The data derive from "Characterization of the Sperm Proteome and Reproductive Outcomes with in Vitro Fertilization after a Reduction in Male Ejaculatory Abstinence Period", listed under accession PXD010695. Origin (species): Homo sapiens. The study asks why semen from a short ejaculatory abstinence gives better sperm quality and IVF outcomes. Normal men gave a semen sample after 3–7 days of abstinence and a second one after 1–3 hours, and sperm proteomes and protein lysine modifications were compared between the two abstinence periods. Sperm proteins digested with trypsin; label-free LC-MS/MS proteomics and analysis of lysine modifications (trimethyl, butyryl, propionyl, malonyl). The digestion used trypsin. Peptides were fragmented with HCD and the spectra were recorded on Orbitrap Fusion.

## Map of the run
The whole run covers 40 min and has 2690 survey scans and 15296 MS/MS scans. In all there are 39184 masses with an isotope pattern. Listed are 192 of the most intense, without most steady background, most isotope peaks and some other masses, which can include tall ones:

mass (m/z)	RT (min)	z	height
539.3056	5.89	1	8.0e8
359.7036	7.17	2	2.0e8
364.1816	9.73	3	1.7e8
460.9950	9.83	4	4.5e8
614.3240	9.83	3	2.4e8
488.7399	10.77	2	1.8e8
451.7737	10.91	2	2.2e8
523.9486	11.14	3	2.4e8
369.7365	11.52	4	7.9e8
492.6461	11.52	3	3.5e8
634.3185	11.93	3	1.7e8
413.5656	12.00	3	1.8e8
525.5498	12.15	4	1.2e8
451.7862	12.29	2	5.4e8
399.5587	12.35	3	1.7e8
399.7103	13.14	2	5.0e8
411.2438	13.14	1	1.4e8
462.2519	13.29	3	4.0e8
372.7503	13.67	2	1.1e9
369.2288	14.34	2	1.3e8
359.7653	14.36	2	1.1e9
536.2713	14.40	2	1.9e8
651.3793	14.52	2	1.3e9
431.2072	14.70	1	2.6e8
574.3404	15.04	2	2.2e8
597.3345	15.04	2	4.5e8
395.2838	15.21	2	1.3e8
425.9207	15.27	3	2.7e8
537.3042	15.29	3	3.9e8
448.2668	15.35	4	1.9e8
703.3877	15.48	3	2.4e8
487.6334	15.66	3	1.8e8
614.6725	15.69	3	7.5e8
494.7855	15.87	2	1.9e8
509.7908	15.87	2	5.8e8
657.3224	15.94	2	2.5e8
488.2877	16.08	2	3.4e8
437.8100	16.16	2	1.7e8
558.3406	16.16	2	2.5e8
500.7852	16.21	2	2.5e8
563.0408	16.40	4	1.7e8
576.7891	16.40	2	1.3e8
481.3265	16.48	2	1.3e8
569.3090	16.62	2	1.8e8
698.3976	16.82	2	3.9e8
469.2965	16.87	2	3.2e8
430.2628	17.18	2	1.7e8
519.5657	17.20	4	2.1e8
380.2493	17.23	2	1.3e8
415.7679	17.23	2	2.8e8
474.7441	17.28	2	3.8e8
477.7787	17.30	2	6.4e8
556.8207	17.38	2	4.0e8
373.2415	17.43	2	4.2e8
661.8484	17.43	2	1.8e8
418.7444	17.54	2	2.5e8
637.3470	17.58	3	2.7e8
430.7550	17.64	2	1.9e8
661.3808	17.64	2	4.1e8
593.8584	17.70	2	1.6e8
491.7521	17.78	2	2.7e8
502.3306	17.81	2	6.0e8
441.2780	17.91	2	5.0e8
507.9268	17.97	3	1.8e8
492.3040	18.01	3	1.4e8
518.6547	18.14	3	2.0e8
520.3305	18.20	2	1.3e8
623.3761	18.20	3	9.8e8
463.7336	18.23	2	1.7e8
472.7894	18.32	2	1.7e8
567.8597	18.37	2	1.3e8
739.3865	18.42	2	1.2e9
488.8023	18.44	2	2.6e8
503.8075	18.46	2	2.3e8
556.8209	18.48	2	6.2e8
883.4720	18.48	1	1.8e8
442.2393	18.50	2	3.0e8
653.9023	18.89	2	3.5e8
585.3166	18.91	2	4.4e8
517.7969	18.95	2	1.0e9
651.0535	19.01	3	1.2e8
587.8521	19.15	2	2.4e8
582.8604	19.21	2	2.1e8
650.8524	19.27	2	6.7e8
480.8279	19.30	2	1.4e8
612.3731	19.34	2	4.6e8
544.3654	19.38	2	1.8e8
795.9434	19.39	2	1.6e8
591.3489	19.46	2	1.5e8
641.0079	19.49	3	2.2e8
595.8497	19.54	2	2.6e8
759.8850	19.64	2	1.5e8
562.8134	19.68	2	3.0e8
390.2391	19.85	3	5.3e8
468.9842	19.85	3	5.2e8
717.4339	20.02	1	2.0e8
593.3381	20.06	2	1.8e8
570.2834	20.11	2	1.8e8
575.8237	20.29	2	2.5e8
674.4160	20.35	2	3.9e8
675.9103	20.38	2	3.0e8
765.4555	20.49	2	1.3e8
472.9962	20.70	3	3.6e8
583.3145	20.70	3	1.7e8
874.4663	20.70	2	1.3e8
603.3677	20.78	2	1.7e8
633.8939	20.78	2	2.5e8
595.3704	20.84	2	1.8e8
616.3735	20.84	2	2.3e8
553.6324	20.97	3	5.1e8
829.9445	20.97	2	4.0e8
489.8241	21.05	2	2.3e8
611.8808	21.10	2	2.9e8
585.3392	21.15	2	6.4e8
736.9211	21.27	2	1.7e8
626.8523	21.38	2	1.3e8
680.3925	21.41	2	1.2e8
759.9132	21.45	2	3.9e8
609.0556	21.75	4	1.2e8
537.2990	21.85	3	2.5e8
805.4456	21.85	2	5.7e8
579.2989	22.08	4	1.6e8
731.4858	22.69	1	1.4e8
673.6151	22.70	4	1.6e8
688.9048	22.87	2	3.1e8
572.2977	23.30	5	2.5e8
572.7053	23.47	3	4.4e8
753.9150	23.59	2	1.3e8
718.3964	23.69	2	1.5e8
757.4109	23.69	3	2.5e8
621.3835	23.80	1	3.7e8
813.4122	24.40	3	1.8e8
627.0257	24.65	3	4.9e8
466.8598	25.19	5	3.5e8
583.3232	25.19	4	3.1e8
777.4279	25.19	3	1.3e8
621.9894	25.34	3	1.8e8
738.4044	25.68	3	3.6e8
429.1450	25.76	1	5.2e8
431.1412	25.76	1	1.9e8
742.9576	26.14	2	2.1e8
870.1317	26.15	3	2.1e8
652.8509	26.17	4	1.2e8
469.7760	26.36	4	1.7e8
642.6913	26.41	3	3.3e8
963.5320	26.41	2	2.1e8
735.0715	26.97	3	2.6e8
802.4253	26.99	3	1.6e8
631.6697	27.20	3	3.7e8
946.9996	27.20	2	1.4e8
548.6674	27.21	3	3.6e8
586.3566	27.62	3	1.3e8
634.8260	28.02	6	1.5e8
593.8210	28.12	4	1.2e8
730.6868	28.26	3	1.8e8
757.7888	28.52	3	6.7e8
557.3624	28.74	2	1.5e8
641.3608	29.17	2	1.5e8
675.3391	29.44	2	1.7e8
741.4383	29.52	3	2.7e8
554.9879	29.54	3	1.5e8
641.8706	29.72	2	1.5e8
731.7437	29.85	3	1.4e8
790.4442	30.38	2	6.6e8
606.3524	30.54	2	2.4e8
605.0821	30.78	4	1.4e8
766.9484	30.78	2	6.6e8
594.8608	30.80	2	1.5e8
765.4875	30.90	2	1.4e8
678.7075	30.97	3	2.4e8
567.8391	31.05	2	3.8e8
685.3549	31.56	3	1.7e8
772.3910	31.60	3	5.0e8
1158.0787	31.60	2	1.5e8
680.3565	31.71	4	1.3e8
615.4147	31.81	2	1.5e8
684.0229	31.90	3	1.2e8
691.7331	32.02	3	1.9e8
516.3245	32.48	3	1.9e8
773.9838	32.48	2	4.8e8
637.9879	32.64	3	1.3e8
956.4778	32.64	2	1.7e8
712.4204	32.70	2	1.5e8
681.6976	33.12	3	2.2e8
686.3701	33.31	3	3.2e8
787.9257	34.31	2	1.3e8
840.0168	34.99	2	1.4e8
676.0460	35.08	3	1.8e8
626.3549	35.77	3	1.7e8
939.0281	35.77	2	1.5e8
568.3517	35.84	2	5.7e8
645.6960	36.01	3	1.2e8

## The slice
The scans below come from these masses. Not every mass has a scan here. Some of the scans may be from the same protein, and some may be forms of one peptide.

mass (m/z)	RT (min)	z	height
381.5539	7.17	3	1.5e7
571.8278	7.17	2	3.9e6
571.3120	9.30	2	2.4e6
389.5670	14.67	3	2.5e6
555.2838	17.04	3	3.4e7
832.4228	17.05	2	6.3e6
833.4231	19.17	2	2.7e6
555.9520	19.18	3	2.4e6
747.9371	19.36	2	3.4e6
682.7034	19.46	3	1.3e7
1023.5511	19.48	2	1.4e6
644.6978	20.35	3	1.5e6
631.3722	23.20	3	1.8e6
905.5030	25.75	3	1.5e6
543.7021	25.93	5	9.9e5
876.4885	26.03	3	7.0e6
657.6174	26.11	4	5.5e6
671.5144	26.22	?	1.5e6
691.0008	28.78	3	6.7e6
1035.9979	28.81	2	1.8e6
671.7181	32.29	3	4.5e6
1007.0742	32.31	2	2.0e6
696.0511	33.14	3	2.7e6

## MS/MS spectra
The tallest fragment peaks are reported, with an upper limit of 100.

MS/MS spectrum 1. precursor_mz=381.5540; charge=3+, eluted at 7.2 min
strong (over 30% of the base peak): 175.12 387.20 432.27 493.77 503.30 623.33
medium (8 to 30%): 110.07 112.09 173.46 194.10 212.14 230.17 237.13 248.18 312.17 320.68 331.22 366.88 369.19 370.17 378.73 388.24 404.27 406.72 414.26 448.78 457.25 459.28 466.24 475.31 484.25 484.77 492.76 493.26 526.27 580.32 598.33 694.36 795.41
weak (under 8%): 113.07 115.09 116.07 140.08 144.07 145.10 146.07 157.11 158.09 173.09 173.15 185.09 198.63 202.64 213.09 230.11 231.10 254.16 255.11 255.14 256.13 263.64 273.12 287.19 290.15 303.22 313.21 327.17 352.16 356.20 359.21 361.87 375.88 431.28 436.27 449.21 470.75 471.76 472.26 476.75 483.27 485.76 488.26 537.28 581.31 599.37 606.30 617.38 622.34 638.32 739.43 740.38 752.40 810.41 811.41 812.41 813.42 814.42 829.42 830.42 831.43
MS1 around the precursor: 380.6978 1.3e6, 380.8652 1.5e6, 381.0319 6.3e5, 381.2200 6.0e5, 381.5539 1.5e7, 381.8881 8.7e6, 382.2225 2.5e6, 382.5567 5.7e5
Rank 1: [TMT6plex]-TTAPRPDR
P(correct): 0.99
Protein: Leucine-rich repeat-containing protein 37A (LRRC37A, A6NMS7) (or a close relative)
Ions assigned:
| m/z | ion |
|---|---|
| 112.09 | imm R-NH3 |
| 145.10 | internal-TA-CO |
| 157.11 | y1-H2O |
| 158.09 | y1-NH3 |
| 173.09 | internal-TA |
| 175.12 | y1 |
| 185.09 | internal-PD-CO |
| 194.10 | y3^2 |
| 213.09 | internal-PD |
| 230.17 | cleaved tag |
| 254.16 | internal-PR |
| 263.64 | y4-NH3^2 |
| 273.12 | y2-NH3 |
| 290.15 | y2 |
| 303.22 | a1 |
| 312.17 | y5-NH3^2 |
| 320.68 | y5^2 |
| 331.22 | b1 |
| 356.20 | y6^2 |
| 369.19 | y3-H2O |
| 370.17 | y3-NH3 |
| 378.73 | b5^2 |
| 387.20 | y3 |
| 404.27 | a2 |
| 406.72 | y7^2 |
| 414.26 | b2-H2O |
| 432.27 | b2 |
| 466.24 | internal-PRPD |
| 475.31 | a3 |
| 484.77 | b7^2 |
| 503.30 | b3 |
| 526.27 | y4-NH3 |
| 622.34 | y5-H2O |
| 623.33 | y5-NH3 |
| 694.36 | y6-NH3 |
| 739.43 | b5-NH3 |
| 795.41 | y7-NH3 |

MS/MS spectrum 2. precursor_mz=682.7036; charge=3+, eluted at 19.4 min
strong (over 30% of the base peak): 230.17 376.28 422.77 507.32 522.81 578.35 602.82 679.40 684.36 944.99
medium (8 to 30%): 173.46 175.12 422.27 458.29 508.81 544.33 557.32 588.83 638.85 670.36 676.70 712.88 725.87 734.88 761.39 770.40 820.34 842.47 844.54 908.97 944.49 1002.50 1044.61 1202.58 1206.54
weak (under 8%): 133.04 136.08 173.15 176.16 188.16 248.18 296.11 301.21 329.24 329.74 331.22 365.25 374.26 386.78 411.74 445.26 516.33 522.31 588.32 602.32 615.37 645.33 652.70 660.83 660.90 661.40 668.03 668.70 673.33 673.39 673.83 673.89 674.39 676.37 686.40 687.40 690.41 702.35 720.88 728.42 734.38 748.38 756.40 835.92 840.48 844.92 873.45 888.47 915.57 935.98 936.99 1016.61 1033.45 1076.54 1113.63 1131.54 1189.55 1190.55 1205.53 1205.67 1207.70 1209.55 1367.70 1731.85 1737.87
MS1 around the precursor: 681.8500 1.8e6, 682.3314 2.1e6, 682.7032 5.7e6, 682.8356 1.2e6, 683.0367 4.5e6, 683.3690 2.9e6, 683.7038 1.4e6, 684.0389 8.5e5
Rank 1: [TMT6plex]-AK[TMT6plex]ADAEC[Carbamidomethyl]YTAMK[TMT6plex]
P(correct): 0.99
Protein: Erlin-2 (ERLIN2, O94905)
Ions assigned:
| m/z | ion |
|---|---|
| 133.04 | imm C(cam) |
| 136.08 | imm Y |
| 230.17 | cleaved tag |
| 301.21 | b1 |
| 329.74 | b2^2 |
| 365.25 | b3^2 |
| 376.28 | y1 |
| 422.77 | b4^2 |
| 458.29 | b5^2 |
| 507.32 | y2 |
| 522.81 | b6^2 |
| 544.33 | internal-K[TMT6plex]AD |
| 578.35 | y3 |
| 602.82 | b7^2 |
| 615.37 | internal-K[TMT6plex]ADA |
| 676.70 | parent-H2O^3 |
| 679.40 | y4 |
| 684.36 | b8^2 |
| 725.87 | b9-H2O^2 |
| 734.88 | b9^2 |
| 761.39 | b10-H2O^2 |
| 770.40 | b10^2 |
| 835.92 | b11^2 |
| 842.47 | y5 |
| 844.54 | b4 |
| 873.45 | y11^2 |
| 915.57 | b5 |
| 1002.50 | y6 |
| 1016.61 | a6 |
| 1044.61 | b6 |
| 1131.54 | y7 |
| 1202.58 | y8 |
| 1367.70 | b8 |

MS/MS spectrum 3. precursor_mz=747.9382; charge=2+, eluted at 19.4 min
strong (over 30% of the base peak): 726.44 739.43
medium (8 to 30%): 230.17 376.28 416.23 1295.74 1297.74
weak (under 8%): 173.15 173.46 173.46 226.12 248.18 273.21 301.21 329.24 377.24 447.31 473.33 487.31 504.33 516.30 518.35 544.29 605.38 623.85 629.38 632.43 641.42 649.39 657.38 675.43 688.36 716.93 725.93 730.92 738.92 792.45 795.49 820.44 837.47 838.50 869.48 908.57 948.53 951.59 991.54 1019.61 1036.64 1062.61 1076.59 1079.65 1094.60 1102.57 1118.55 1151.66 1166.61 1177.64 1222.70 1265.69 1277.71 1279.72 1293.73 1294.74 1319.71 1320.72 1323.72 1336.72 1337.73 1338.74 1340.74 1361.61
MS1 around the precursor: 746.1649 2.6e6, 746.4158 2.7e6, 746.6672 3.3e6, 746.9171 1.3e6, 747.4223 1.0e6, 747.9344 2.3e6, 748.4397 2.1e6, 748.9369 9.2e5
Rank 1: not identified

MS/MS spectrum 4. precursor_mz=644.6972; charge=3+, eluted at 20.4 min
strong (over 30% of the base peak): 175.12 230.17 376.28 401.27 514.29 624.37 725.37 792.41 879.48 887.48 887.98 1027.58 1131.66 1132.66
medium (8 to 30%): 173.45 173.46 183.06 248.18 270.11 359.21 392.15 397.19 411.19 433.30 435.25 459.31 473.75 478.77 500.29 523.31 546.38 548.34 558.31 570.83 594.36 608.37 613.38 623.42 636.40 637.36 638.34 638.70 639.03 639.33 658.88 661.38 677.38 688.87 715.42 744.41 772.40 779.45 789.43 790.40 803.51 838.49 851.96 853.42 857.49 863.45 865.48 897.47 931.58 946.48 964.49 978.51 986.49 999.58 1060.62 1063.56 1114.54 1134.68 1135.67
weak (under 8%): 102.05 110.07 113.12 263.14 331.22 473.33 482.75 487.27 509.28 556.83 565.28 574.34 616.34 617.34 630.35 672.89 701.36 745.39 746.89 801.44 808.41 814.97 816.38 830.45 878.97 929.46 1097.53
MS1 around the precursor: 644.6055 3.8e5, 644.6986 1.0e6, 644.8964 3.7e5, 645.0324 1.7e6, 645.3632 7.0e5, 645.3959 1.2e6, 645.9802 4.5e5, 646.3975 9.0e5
Rank 1: [TMT6plex]-TQEELK[TMT6plex]ELQAER
P(correct): 0.90
Protein: Cingulin (CGN, Q9P2M7)
Ions assigned:
| m/z | ion |
|---|---|
| 102.05 | imm E |
| 175.12 | y1 |
| 230.17 | cleaved tag |
| 331.22 | b1 |
| 594.36 | b6^2 |
| 608.37 | y8^2 |
| 616.34 | y5 |
| 638.70 | parent-H2O^3 |
| 639.03 | parent-NH3^3 |
| 658.88 | b7^2 |
| 672.89 | y9^2 |
| 715.42 | b8^2 |
| 745.39 | y6 |
| 779.45 | b9^2 |
| 801.44 | y11^2 |
| 814.97 | b10^2 |
| 830.45 | b5 |
| 879.48 | b11^2 |
Probably mixed in: [TMT6plex]-EQGSLLGK[TMT6plex]/2 at m/z 645.40, with y1 376.28, y2 433.30, b2 487.27, y3 546.38, b5 744.41, y6 803.51, b6 857.49, y7 931.58

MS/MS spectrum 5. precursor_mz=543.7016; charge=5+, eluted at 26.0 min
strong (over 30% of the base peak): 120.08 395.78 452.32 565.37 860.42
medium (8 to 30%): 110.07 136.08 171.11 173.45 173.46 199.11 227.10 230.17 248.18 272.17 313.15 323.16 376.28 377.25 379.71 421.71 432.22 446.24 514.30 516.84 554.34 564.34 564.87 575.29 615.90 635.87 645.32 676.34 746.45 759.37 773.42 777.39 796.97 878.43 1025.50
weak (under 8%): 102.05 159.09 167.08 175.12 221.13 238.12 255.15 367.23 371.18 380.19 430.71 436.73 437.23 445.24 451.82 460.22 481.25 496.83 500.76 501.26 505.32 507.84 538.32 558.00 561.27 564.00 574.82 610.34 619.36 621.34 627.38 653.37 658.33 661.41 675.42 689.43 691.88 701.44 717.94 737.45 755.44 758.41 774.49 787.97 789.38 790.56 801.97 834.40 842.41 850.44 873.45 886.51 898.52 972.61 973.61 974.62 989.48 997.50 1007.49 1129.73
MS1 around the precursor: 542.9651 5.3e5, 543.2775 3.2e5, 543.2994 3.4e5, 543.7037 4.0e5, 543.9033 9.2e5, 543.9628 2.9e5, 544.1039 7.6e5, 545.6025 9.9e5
Rank 1: [TMT6plex]-SEETTTFPTGGFTPEIGK[TMT6plex]K[TMT6plex]
P(correct): 0.99
Protein: Sperm equatorial segment protein 1 (SPESP1, Q6UW49)
Ions assigned:
| m/z | ion |
|---|---|
| 102.05 | imm E |
| 120.08 | imm F |
| 171.11 | internal-IG |
| 199.11 | internal-PT |
| 227.10 | internal-PE |
| 230.17 | cleaved tag |
| 313.15 | internal-PTGG |
| 376.28 | y1 |
| 377.25 | y6^3 |
| 395.78 | y3^2 |
| 446.24 | b2 |
| 452.32 | y4^2 |
| 460.22 | internal-PTGGF |
| 507.84 | y5-H2O^2 |
| 516.84 | y5^2 |
| 561.27 | internal-PTGGFT |
| 564.00 | y12^3 |
| 564.34 | y12^3 M+1 |
| 565.37 | y6^2 |
| 575.29 | b3 |
| 615.90 | y7^2 |
| 658.33 | b4-H2O |
| 676.34 | b4 |
| 689.43 | y8^2 |
| 717.94 | y9^2 |
| 737.45 | y10-H2O^2 |
| 746.45 | y10^2 |
| 759.37 | b5-H2O |
| 777.39 | b5 |
| 787.97 | y11-H2O^2 |
| 790.56 | y3 |
| 796.97 | y11^2 |
| 850.44 | a6 |
| 860.42 | b6-H2O |
| 878.43 | b6 |
| 997.50 | a7 |
| 1007.49 | b7-H2O |
| 1025.50 | b7 |
| 1129.73 | y6 |

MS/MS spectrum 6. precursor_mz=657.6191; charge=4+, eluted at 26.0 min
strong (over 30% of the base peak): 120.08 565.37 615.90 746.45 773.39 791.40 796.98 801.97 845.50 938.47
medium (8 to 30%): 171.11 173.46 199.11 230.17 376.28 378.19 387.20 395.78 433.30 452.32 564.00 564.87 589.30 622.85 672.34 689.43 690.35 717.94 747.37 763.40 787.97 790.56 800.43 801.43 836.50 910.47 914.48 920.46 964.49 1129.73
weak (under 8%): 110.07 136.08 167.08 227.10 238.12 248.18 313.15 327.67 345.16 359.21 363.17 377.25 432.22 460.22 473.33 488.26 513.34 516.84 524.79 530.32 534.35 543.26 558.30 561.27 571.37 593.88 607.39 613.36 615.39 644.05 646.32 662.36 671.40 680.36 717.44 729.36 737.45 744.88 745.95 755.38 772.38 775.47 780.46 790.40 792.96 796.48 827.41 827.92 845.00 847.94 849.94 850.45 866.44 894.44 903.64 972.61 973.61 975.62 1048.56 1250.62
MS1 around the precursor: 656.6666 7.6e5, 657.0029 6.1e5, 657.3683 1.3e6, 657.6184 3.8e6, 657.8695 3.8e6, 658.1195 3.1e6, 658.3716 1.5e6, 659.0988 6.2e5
Relative to scan 5, this peptide measures about 87.02 Da lighter. Recurring here: that scan's y6^2, y6^3, y7^2, y8^2, y9^2, y10^2, y11^2 and y12^3. Moved by the same mass: that scan's b2 to 359.21 (b1 here), b3 to 488.26 (b2 here), b4 to 589.30 (b3 here), b5 to 690.35 (b4 here), b6 to 791.40 (b5 here).
Rank 1: [TMT6plex]-EETTTFPTGGFTPEIGK[TMT6plex]K[TMT6plex]
P(correct): 0.98
Protein: Sperm equatorial segment protein 1 (SPESP1, Q6UW49)
Ions assigned:
| m/z | ion |
|---|---|
| 120.08 | imm F |
| 171.11 | internal-IG |
| 199.11 | internal-PT |
| 227.10 | internal-PE |
| 230.17 | cleaved tag |
| 313.15 | internal-PTGG |
| 359.21 | b1 |
| 363.17 | internal-TGGF |
| 376.28 | y1 |
| 377.25 | y6^3 |
| 395.78 | y3^2 |
| 452.32 | y4^2 |
| 460.22 | internal-PTGGF |
| 488.26 | b2 |
| 516.84 | y5^2 |
| 561.27 | internal-PTGGFT |
| 564.00 | y12^3 |
| 565.37 | y6^2 |
| 589.30 | b3 |
| 615.90 | y7^2 |
| 662.36 | a4 |
| 672.34 | b4-H2O |
| 689.43 | y8^2 |
| 690.35 | b4 |
| 717.94 | y9^2 |
| 737.45 | y10-H2O^2 |
| 746.45 | y10^2 |
| 763.40 | a5 |
| 773.39 | b5-H2O |
| 787.97 | y11-H2O^2 |
| 790.56 | y3 |
| 791.40 | b5 |
| 796.98 | y11^2 |
| 836.50 | y12-H2O^2 |
| 845.50 | y12^2 |
| 903.64 | y4 |
| 910.47 | a6 |
| 920.46 | b6-H2O |
| 938.47 | b6 |
| 1129.73 | y6 |
| 1250.62 | b10 |

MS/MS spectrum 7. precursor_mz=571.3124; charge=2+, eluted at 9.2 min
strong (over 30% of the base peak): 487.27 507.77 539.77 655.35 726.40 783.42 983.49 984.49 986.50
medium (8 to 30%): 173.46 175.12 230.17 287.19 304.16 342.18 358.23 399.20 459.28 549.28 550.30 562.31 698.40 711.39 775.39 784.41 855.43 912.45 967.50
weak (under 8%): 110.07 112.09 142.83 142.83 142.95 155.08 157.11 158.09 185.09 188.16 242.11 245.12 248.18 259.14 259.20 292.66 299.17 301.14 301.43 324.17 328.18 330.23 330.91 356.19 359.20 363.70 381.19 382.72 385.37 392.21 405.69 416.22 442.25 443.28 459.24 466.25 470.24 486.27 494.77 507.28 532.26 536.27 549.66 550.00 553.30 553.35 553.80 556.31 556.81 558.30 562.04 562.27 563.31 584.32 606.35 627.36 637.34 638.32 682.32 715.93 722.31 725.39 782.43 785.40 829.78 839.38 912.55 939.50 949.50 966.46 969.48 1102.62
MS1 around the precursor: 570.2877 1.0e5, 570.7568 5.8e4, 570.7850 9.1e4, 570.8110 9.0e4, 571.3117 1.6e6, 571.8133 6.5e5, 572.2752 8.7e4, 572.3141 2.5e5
Rank 1: [TMT6plex]-GAEPAAGPSR
P(correct): 0.99
Protein: Rab11 family-interacting protein 5 (RAB11FIP5, Q9BXF6)
Ions assigned:
| m/z | ion |
|---|---|
| 112.09 | imm R-NH3 |
| 155.08 | internal-GP |
| 157.11 | y1-H2O |
| 158.09 | y1-NH3 |
| 175.12 | y1 |
| 185.09 | internal-PS |
| 230.17 | cleaved tag |
| 242.11 | internal-GPS |
| 245.12 | y2-NH3 |
| 259.20 | a1 |
| 287.19 | b1 |
| 328.18 | y7^2 |
| 330.23 | a2 |
| 342.18 | y3-NH3 |
| 358.23 | b2 |
| 359.20 | y3 |
| 399.20 | y4-NH3 |
| 416.22 | y4 |
| 459.28 | a3 |
| 470.24 | y5-NH3 |
| 487.27 | b3 |
| 558.30 | y6 |
| 562.31 | parent-H2O^2 |
| 584.32 | b4 |
| 627.36 | a5 |
| 637.34 | b5-H2O |
| 638.32 | y7-NH3 |
| 655.35 | b5 |
| 698.40 | a6 |
| 726.40 | b6 |
| 783.42 | b7 |
| 855.43 | y9 |
| 939.50 | a9 |
| 949.50 | b9-H2O |
| 967.50 | b9 |

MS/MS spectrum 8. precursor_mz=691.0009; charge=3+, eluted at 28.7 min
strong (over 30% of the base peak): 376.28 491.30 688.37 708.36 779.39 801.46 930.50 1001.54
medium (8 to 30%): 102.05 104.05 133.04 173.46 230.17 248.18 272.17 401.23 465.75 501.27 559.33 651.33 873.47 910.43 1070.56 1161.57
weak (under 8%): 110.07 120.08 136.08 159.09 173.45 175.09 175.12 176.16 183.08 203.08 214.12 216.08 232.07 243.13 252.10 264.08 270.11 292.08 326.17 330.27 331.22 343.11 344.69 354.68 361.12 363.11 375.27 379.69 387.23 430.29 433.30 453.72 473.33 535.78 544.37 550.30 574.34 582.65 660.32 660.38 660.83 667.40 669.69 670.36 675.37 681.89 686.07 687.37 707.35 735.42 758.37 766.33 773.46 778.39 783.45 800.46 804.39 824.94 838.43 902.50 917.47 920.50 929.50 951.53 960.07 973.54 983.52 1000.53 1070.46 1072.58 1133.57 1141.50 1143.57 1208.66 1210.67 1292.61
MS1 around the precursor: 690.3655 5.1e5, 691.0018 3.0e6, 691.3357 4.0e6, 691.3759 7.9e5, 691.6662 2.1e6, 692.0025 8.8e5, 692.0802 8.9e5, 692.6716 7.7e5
Rank 1: [TMT6plex]-TVEEIEAC[Carbamidomethyl]MAGC[Carbamidomethyl]DK[TMT6plex]
P(correct): 0.99
Protein: Xaa-Pro dipeptidase (PEPD, P12955)
Ions assigned:
| m/z | ion |
|---|---|
| 102.05 | imm E |
| 104.05 | imm M |
| 133.04 | imm C(cam) |
| 175.09 | internal-MA-CO |
| 203.08 | internal-MA |
| 230.17 | cleaved tag |
| 232.07 | internal-AC[Carbamidomethyl] |
| 243.13 | internal-EI |
| 264.08 | internal-C[Carbamidomethyl]M-CO |
| 292.08 | internal-C[Carbamidomethyl]M |
| 326.17 | y3^2 |
| 331.22 | b1 |
| 343.11 | internal-EAC[Carbamidomethyl]-H2O |
| 354.68 | y4^2 |
| 361.12 | internal-EAC[Carbamidomethyl] |
| 363.11 | internal-AC[Carbamidomethyl]M |
| 376.28 | y1 |
| 430.29 | b2 |
| 491.30 | y2 |
| 559.33 | b3 |
| 651.33 | y3 |
| 660.38 | a4 |
| 670.36 | b4-H2O |
| 688.37 | b4 |
| 708.36 | y4 |
| 773.46 | a5 |
| 779.39 | y5 |
| 783.45 | b5-H2O |
| 801.46 | b5 |
| 902.50 | a6 |
| 910.43 | y6 |
| 930.50 | b6 |
| 973.54 | a7 |
| 983.52 | b7-H2O |
| 1001.54 | b7 |
| 1070.46 | y7 |
| 1133.57 | a8 |
| 1141.50 | y8 |
| 1161.57 | b8 |
| 1292.61 | b9 |

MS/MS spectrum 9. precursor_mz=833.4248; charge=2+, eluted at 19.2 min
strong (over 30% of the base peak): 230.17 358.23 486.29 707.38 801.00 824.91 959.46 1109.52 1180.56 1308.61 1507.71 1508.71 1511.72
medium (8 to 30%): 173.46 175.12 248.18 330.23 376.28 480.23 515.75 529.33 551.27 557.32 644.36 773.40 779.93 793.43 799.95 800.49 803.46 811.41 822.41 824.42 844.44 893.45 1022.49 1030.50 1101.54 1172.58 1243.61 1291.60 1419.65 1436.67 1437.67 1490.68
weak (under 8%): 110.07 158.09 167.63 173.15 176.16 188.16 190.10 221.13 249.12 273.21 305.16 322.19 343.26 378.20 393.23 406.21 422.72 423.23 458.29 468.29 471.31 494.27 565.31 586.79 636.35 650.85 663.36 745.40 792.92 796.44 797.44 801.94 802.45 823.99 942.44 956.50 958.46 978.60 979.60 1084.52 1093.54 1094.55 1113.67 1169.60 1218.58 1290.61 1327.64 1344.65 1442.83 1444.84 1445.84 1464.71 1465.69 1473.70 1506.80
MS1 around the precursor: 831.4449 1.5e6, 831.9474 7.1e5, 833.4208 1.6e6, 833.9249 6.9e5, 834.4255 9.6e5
Rank 1: [TMT6plex]-QQASEADAAAATFR
P(correct): 0.99
Protein: Galactose-1-phosphate uridylyltransferase (GALT, P07902)
Ions assigned:
| m/z | ion |
|---|---|
| 158.09 | y1-NH3 |
| 175.12 | y1 |
| 221.13 | internal-TF-CO |
| 230.17 | cleaved tag |
| 249.12 | internal-TF |
| 305.16 | y2-NH3 |
| 322.19 | y2 |
| 330.23 | a1 |
| 358.23 | b1 |
| 406.21 | y3-NH3 |
| 423.23 | y3 |
| 458.29 | a2 |
| 486.29 | b2 |
| 494.27 | y4 |
| 529.33 | a3 |
| 557.32 | b3 |
| 565.31 | y5 |
| 636.35 | y6 |
| 644.36 | b4 |
| 707.38 | y7 |
| 745.40 | a5 |
| 773.40 | b5 |
| 822.41 | y8 |
| 824.42 | parent-H2O^2 |
| 824.91 | parent-NH3^2 |
| 844.44 | b6 |
| 893.45 | y9 |
| 942.44 | b7-NH3 |
| 959.46 | b7 |
| 1022.49 | y10 |
| 1030.50 | b8 |
| 1101.54 | b9 |
| 1109.52 | y11 |
| 1172.58 | b10 |
| 1180.56 | y12 |
| 1243.61 | b11 |
| 1290.61 | y13-H2O |
| 1291.60 | y13-NH3 |
| 1308.61 | y13 |
| 1327.64 | b12-NH3 |
| 1344.65 | b12 |

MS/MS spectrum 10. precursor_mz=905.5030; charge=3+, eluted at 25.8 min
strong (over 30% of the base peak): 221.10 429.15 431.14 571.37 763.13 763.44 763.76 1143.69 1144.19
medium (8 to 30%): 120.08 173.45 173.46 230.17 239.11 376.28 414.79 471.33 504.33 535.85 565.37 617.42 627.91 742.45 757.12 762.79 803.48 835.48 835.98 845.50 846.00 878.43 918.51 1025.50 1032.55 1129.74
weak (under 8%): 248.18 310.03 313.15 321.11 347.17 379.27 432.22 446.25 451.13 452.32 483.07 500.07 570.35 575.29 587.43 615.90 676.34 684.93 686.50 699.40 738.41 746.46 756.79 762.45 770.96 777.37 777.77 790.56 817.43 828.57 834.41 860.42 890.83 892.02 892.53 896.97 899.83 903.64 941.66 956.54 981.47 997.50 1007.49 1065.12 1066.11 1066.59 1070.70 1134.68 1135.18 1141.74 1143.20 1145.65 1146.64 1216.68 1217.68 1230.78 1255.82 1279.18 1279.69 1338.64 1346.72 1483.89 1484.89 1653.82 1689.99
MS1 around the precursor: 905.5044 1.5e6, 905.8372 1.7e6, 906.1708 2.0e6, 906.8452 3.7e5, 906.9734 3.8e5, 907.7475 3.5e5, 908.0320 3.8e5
Same neutral mass as scan 5, at another charge and at about the same time. The peaks in common include scan 5's b7, y1, y3, y4^2, y6, y6^2, y7^2 and y10^2.
Rank 1: [TMT6plex]-SEETTTFPTGGFTPEIGK[TMT6plex]K[TMT6plex]
P(correct): 0.99
Protein: Sperm equatorial segment protein 1 (SPESP1, Q6UW49)
Ions assigned:
| m/z | ion |
|---|---|
| 120.08 | imm F |
| 230.17 | cleaved tag |
| 376.28 | y1 |
| 446.25 | b2 |
| 452.32 | y4^2 |
| 565.37 | y6^2 |
| 575.29 | b3 |
| 615.90 | y7^2 |
| 676.34 | b4 |
| 746.46 | y10^2 |
| 790.56 | y3 |
| 845.50 | y12^2 |
| 846.00 | y12^2 M+1 |
| 860.42 | b6-H2O |
| 878.43 | b6 |
| 899.83 | parent-NH3^3 |
| 903.64 | y4 |
| 997.50 | a7 |
| 1007.49 | b7-H2O |
| 1025.50 | b7 |
| 1129.74 | y6 |
| 1230.78 | y7 |
| 1689.99 | y12 |

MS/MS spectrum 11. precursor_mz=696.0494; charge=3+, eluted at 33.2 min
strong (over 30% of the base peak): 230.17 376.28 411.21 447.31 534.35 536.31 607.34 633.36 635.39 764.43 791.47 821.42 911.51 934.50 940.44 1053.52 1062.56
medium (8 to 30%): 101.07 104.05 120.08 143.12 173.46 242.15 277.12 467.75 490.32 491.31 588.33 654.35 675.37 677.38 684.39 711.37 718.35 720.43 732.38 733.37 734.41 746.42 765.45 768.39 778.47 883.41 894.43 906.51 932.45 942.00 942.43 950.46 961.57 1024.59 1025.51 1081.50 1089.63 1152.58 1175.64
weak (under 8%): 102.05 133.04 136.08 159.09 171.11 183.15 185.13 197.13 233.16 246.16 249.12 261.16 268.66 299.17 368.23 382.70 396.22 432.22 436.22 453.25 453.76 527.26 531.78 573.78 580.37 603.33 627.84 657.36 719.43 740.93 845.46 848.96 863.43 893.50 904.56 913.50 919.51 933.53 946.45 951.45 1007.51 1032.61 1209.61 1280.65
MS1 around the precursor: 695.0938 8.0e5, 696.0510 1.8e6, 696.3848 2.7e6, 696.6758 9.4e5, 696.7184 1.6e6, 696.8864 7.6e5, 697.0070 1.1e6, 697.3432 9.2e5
Rank 1: [TMT6plex]-FAGQMGIQLFETSAK[TMT6plex]
P(correct): 0.99
Protein: Ras-related protein Rab-35 (RAB35, Q15286)
Ions assigned:
| m/z | ion |
|---|---|
| 101.07 | imm Q |
| 102.05 | imm E |
| 104.05 | imm M |
| 120.08 | imm F |
| 230.17 | cleaved tag |
| 299.17 | internal-GIQ |
| 376.28 | y1 |
| 447.31 | y2 |
| 534.35 | y3 |
| 633.36 | b4 |
| 635.39 | y4 |
| 746.42 | y5-H2O |
| 764.43 | y5 |
| 821.42 | b6 |
| 893.50 | y6-H2O |
| 906.51 | a7 |
| 911.51 | y6 |
| 934.50 | b7 |
| 1024.59 | y7 |
| 1062.56 | b8 |
| 1175.64 | b9 |

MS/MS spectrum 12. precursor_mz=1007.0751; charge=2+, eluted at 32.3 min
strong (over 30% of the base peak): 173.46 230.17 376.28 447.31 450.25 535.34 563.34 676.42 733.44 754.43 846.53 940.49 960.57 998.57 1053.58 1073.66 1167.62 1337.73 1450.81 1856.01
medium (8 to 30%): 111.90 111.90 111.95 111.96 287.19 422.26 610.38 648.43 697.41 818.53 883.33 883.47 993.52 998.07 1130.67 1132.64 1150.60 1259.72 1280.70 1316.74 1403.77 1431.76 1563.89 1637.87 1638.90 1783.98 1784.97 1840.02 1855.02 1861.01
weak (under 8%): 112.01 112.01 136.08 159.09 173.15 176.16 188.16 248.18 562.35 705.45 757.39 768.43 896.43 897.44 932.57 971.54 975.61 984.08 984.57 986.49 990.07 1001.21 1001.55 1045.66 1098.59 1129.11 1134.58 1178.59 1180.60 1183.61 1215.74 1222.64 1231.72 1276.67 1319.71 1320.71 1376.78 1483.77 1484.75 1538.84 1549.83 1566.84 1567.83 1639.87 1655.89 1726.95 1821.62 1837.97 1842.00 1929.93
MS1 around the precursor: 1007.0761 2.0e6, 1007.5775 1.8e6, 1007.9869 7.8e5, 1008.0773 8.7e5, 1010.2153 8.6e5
Rank 1: [TMT6plex]-GYLLGINLGEGSYAK[TMT6plex]
P(correct): 0.99
Protein: Testis-specific serine/threonine-protein kinase 1 (TSSK1B, Q9BXA7)
Ions assigned:
| m/z | ion |
|---|---|
| 136.08 | imm Y |
| 230.17 | cleaved tag |
| 287.19 | b1 |
| 376.28 | y1 |
| 422.26 | a2 |
| 447.31 | y2 |
| 450.25 | b2 |
| 535.34 | a3 |
| 563.34 | b3 |
| 610.38 | y3 |
| 648.43 | a4 |
| 676.42 | b4 |
| 697.41 | y4 |
| 705.45 | a5 |
| 733.44 | b5 |
| 754.43 | y5 |
| 818.53 | a6 |
| 846.53 | b6 |
| 883.47 | y6 |
| 932.57 | a7 |
| 940.49 | y7 |
| 960.57 | b7 |
| 998.07 | parent-H2O^2 |
| 998.57 | parent-NH3^2 |
| 1045.66 | a8 |
| 1053.58 | y8 |
| 1073.66 | b8 |
| 1130.67 | b9 |
| 1150.60 | y9-NH3 |
| 1167.62 | y9 |
| 1231.72 | a10 |
| 1259.72 | b10 |
| 1280.70 | y10 |
| 1316.74 | b11 |
| 1319.71 | y11-H2O |
| 1320.71 | y11-H2O M+1 |
| 1337.73 | y11 |
| 1403.77 | b12 |
| 1450.81 | y12 |
| 1538.84 | a13 |
| 1563.89 | y13 |
| 1566.84 | b13 |
| 1637.87 | b14 |
| 1726.95 | y14 |

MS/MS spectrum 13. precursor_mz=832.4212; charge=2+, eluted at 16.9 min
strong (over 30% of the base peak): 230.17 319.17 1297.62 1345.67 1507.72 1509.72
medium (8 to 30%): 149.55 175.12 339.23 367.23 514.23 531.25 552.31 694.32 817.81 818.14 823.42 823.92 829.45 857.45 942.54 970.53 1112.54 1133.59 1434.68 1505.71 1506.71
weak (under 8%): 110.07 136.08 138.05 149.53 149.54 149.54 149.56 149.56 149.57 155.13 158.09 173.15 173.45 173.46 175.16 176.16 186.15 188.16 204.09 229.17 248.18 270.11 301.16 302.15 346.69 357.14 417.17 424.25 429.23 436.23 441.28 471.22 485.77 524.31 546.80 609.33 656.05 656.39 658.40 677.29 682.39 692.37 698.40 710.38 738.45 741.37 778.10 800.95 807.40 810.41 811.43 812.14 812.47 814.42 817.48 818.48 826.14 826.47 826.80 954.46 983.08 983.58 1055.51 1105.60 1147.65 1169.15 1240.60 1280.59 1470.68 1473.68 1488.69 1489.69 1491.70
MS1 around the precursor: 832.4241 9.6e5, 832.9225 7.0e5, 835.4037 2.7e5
Rank 1: [TMT6plex]-HGQGTFIYPDGSR
P(correct): 0.99
Protein: Radial spoke head 1 homolog (RSPH1, Q8WYR4)
Ions assigned:
| m/z | ion |
|---|---|
| 110.07 | imm H |
| 136.08 | imm Y |
| 158.09 | y1-NH3 |
| 175.12 | y1 |
| 230.17 | cleaved tag |
| 270.11 | internal-PDG |
| 301.16 | y3-H2O |
| 302.15 | y3-NH3 |
| 319.17 | y3 |
| 339.23 | a1 |
| 357.14 | internal-PDGS |
| 367.23 | b1 |
| 417.17 | y4-NH3 |
| 424.25 | b2 |
| 429.23 | b6^2 |
| 485.77 | b7^2 |
| 514.23 | y5-NH3 |
| 524.31 | a3 |
| 531.25 | y5 |
| 552.31 | b3 |
| 609.33 | b4 |
| 677.29 | y6-NH3 |
| 682.39 | a5 |
| 692.37 | b5-H2O |
| 694.32 | y6 |
| 710.38 | b5 |
| 807.40 | y7 |
| 823.42 | parent-H2O^2 |
| 823.92 | parent-NH3^2 |
| 829.45 | a6 |
| 857.45 | b6 |
| 942.54 | a7 |
| 954.46 | y8 |
| 970.53 | b7 |
| 1055.51 | y9 |
| 1105.60 | a8 |
| 1112.54 | y10 |
| 1133.59 | b8 |
| 1240.60 | y11 |
| 1280.59 | y12-NH3 |
| 1297.62 | y12 |
| 1345.67 | b10 |

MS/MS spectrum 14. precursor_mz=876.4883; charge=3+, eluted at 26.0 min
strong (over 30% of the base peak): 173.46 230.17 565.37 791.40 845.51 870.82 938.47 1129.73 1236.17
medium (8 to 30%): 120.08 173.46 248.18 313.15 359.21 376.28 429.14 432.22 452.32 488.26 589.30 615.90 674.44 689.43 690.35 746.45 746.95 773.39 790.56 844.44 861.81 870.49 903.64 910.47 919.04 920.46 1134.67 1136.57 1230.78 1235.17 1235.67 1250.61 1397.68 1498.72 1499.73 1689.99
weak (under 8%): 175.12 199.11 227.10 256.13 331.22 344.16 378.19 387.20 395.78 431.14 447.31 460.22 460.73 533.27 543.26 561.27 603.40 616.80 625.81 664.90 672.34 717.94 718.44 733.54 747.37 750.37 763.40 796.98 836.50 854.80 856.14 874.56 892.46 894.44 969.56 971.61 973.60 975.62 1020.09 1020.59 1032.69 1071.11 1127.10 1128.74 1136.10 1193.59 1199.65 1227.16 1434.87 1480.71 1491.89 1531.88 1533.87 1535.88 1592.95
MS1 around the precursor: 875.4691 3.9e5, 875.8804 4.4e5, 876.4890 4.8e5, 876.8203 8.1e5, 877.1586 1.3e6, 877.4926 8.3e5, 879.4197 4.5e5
Same neutral mass as scan 6, in a different charge state and at about the same time. Recurring here: that scan's y6, y6^2, y7^2, y8^2, y9^2, y10^2, y11^2 and y12^2.
Rank 1: [TMT6plex]-EETTTFPTGGFTPEIGK[TMT6plex]K[TMT6plex]
P(correct): 0.99
Protein: Sperm equatorial segment protein 1 (SPESP1, Q6UW49)
Ions assigned:
| m/z | ion |
|---|---|
| 120.08 | imm F |
| 199.11 | internal-PT |
| 227.10 | internal-PE |
| 230.17 | cleaved tag |
| 256.13 | internal-PTG |
| 313.15 | internal-PTGG |
| 331.22 | a1 |
| 359.21 | b1 |
| 376.28 | y1 |
| 395.78 | y3^2 |
| 452.32 | y4^2 |
| 460.22 | internal-PTGGF |
| 488.26 | b2 |
| 561.27 | internal-PTGGFT |
| 565.37 | y6^2 |
| 589.30 | b3 |
| 615.90 | y7^2 |
| 672.34 | b4-H2O |
| 689.43 | y8^2 |
| 690.35 | b4 |
| 717.94 | y9^2 |
| 718.44 | y9^2 M+1 |
| 733.54 | y2 |
| 746.45 | y10^2 |
| 746.95 | y10^2 M+1 |
| 763.40 | a5 |
| 773.39 | b5-H2O |
| 790.56 | y3 |
| 791.40 | b5 |
| 796.98 | y11^2 |
| 836.50 | y12-H2O^2 |
| 845.51 | y12^2 |
| 870.49 | parent-H2O^3 |
| 870.82 | parent-NH3^3 |
| 903.64 | y4 |
| 910.47 | a6 |
| 919.04 | y13^2 |
| 920.46 | b6-H2O |
| 938.47 | b6 |
| 969.56 | y14^2 |
| 1020.09 | y15^2 |
| 1020.59 | y15^2 M+1 |
| 1032.69 | y5 |
| 1129.73 | y6 |
| 1136.57 | b8 |
| 1193.59 | b9 |
| 1230.78 | y7 |
| 1250.61 | b10 |
| 1397.68 | b11 |
| 1434.87 | y9 |
| 1480.71 | b12-H2O |
| 1491.89 | y10 |
| 1498.72 | b12 |
| 1499.73 | b12 M+1 |
| 1592.95 | y11 |
| 1689.99 | y12 |

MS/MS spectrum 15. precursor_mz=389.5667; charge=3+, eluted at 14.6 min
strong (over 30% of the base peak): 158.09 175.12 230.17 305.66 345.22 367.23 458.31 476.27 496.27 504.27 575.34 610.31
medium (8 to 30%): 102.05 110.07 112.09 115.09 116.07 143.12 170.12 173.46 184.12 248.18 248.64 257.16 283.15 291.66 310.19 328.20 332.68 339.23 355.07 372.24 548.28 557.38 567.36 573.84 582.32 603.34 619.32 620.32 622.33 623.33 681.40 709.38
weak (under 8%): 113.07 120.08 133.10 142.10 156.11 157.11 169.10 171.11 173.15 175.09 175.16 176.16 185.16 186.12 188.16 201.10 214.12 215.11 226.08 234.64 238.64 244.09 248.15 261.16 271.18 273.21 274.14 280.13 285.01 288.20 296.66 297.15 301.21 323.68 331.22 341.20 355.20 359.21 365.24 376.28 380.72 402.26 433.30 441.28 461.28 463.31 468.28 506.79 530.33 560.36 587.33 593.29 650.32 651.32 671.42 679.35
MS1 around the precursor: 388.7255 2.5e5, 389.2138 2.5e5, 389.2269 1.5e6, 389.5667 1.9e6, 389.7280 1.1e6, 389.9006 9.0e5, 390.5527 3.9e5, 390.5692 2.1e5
Rank 1: [TMT6plex]-HENVIGIR
P(correct): 0.99
Protein: Mitogen-activated protein kinase 3 (MAPK3, P27361)
Ions assigned:
| m/z | ion |
|---|---|
| 102.05 | imm E |
| 110.07 | imm H |
| 112.09 | imm R-NH3 |
| 143.12 | internal-IG-CO |
| 157.11 | y1-H2O |
| 158.09 | y1-NH3 |
| 171.11 | internal-IG |
| 175.12 | y1 |
| 184.12 | b1^2 |
| 186.12 | internal-NV-CO |
| 214.12 | internal-NV |
| 226.08 | internal-EN-H2O |
| 230.17 | cleaved tag |
| 244.09 | internal-EN |
| 248.64 | b2^2 |
| 271.18 | y2-NH3 |
| 288.20 | y2 |
| 296.66 | b3-H2O^2 |
| 297.15 | b3-NH3^2 |
| 305.66 | b3^2 |
| 328.20 | y3-NH3 |
| 339.23 | a1 |
| 345.22 | y3 |
| 355.20 | b4^2 |
| 367.23 | b1 |
| 441.28 | y4-NH3 |
| 458.31 | y4 |
| 468.28 | a2 |
| 496.27 | b2 |
| 557.38 | y5 |
| 582.32 | a3 |
| 593.29 | b3-NH3 |
| 610.31 | b3 |
| 671.42 | y6 |
| 709.38 | b4 |

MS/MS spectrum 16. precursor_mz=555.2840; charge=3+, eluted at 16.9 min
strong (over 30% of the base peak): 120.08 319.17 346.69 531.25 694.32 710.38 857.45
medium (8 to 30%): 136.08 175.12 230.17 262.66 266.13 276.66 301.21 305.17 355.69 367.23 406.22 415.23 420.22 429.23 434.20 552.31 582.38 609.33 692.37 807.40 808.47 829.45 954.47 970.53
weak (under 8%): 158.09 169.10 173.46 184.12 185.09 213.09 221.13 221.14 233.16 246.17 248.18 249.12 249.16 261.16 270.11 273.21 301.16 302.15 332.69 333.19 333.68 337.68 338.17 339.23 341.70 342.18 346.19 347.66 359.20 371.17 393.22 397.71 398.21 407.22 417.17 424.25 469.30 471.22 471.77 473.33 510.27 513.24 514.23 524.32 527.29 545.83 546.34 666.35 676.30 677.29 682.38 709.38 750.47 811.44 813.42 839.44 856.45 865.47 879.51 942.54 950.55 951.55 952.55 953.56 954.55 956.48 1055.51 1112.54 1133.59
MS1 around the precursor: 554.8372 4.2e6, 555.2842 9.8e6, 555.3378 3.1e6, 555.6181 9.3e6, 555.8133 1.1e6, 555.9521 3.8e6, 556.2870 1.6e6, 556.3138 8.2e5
Same neutral mass as scan 13, at another charge and at about the same time. The peaks in common include scan 13's y1, y3, y5, y6, y7, y8, y9 and y10.
Rank 1: [TMT6plex]-HGQGTFIYPDGSR
P(correct): 0.99
Protein: Radial spoke head 1 homolog (RSPH1, Q8WYR4)
Ions assigned:
| m/z | ion |
|---|---|
| 120.08 | imm F |
| 136.08 | imm Y |
| 158.09 | y1-NH3 |
| 175.12 | y1 |
| 184.12 | b1^2 |
| 185.09 | internal-PD-CO |
| 213.09 | internal-PD |
| 221.13 | internal-TF-CO |
| 230.17 | cleaved tag |
| 233.16 | internal-FI-CO |
| 249.12 | internal-TF |
| 261.16 | internal-FI |
| 266.13 | y5^2 |
| 270.11 | internal-PDG |
| 276.66 | b3^2 |
| 301.16 | y3-H2O |
| 302.15 | y3-NH3 |
| 305.17 | b4^2 |
| 319.17 | y3 |
| 339.23 | a1 |
| 346.69 | b5-H2O^2 |
| 347.66 | y6^2 |
| 355.69 | b5^2 |
| 367.23 | b1 |
| 417.17 | y4-NH3 |
| 420.22 | b6-H2O^2 |
| 424.25 | b2 |
| 429.23 | b6^2 |
| 434.20 | y4 |
| 513.24 | y5-H2O |
| 514.23 | y5-NH3 |
| 524.32 | a3 |
| 531.25 | y5 |
| 552.31 | b3 |
| 609.33 | b4 |
| 676.30 | y6-H2O |
| 677.29 | y6-NH3 |
| 682.38 | a5 |
| 692.37 | b5-H2O |
| 694.32 | y6 |
| 710.38 | b5 |
| 807.40 | y7 |
| 829.45 | a6 |
| 839.44 | b6-H2O |
| 857.45 | b6 |
| 942.54 | a7 |
| 954.47 | y8 |
| 970.53 | b7 |
| 1055.51 | y9 |
| 1112.54 | y10 |
| 1133.59 | b8 |
Probably mixed in: [TMT6plex]-APAIPAPSR/2 at m/z 554.84, with y3 359.20, b3 469.30, y5 527.29, b4 582.38, b6 750.47, y8 808.47

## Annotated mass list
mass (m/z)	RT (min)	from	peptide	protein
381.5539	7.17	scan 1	[TMT6plex]-TTAPRPDR	LRRC37A (or a close relative)
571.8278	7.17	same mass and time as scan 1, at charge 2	[TMT6plex]-TTAPRPDR	LRRC37A (or a close relative)
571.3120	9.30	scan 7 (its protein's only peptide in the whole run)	[TMT6plex]-GAEPAAGPSR	RAB11FIP5 (rests on one peptide)
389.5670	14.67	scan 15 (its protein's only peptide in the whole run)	[TMT6plex]-HENVIGIR	MAPK3 (rests on one peptide)
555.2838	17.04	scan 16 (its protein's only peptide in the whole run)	[TMT6plex]-HGQGTFIYPDGSR	RSPH1 (rests on one peptide)
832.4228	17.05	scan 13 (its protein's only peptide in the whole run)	[TMT6plex]-HGQGTFIYPDGSR	RSPH1 (rests on one peptide)
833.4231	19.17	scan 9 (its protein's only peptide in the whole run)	[TMT6plex]-QQASEADAAAATFR	GALT (rests on one peptide)
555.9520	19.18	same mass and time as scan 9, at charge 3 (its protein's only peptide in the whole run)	[TMT6plex]-QQASEADAAAATFR	GALT (rests on one peptide)
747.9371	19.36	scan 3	not assigned	-
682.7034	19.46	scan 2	[TMT6plex]-AK[TMT6plex]ADAEC[Carbamidomethyl]YTAMK[TMT6plex]	ERLIN2
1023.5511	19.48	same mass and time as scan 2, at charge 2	[TMT6plex]-AK[TMT6plex]ADAEC[Carbamidomethyl]YTAMK[TMT6plex]	ERLIN2
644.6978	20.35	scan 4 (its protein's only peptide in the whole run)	[TMT6plex]-TQEELK[TMT6plex]ELQAER	CGN (rests on one peptide)
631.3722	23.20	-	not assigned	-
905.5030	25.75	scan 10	[TMT6plex]-SEETTTFPTGGFTPEIGK[TMT6plex]K[TMT6plex]	SPESP1
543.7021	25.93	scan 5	[TMT6plex]-SEETTTFPTGGFTPEIGK[TMT6plex]K[TMT6plex]	SPESP1
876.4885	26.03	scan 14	[TMT6plex]-EETTTFPTGGFTPEIGK[TMT6plex]K[TMT6plex]	SPESP1
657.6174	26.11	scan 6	[TMT6plex]-EETTTFPTGGFTPEIGK[TMT6plex]K[TMT6plex]	SPESP1
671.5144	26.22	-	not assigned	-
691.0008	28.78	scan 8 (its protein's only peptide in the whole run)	[TMT6plex]-TVEEIEAC[Carbamidomethyl]MAGC[Carbamidomethyl]DK[TMT6plex]	PEPD (rests on one peptide)
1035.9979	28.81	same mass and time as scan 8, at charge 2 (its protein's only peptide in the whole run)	[TMT6plex]-TVEEIEAC[Carbamidomethyl]MAGC[Carbamidomethyl]DK[TMT6plex]	PEPD (rests on one peptide)
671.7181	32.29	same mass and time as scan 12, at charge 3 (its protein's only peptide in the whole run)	[TMT6plex]-GYLLGINLGEGSYAK[TMT6plex]	TSSK1B (rests on one peptide)
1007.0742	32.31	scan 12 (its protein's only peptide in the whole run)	[TMT6plex]-GYLLGINLGEGSYAK[TMT6plex]	TSSK1B (rests on one peptide)
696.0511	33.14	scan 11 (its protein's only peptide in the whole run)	[TMT6plex]-FAGQMGIQLFETSAK[TMT6plex]	RAB35 (rests on one peptide)

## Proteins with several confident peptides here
- Scans 5, 6, 10 and 14: 2 peptides of Sperm equatorial segment protein 1 (SPESP1, Q6UW49). These scans cover residues 95-113 of its 350 residues.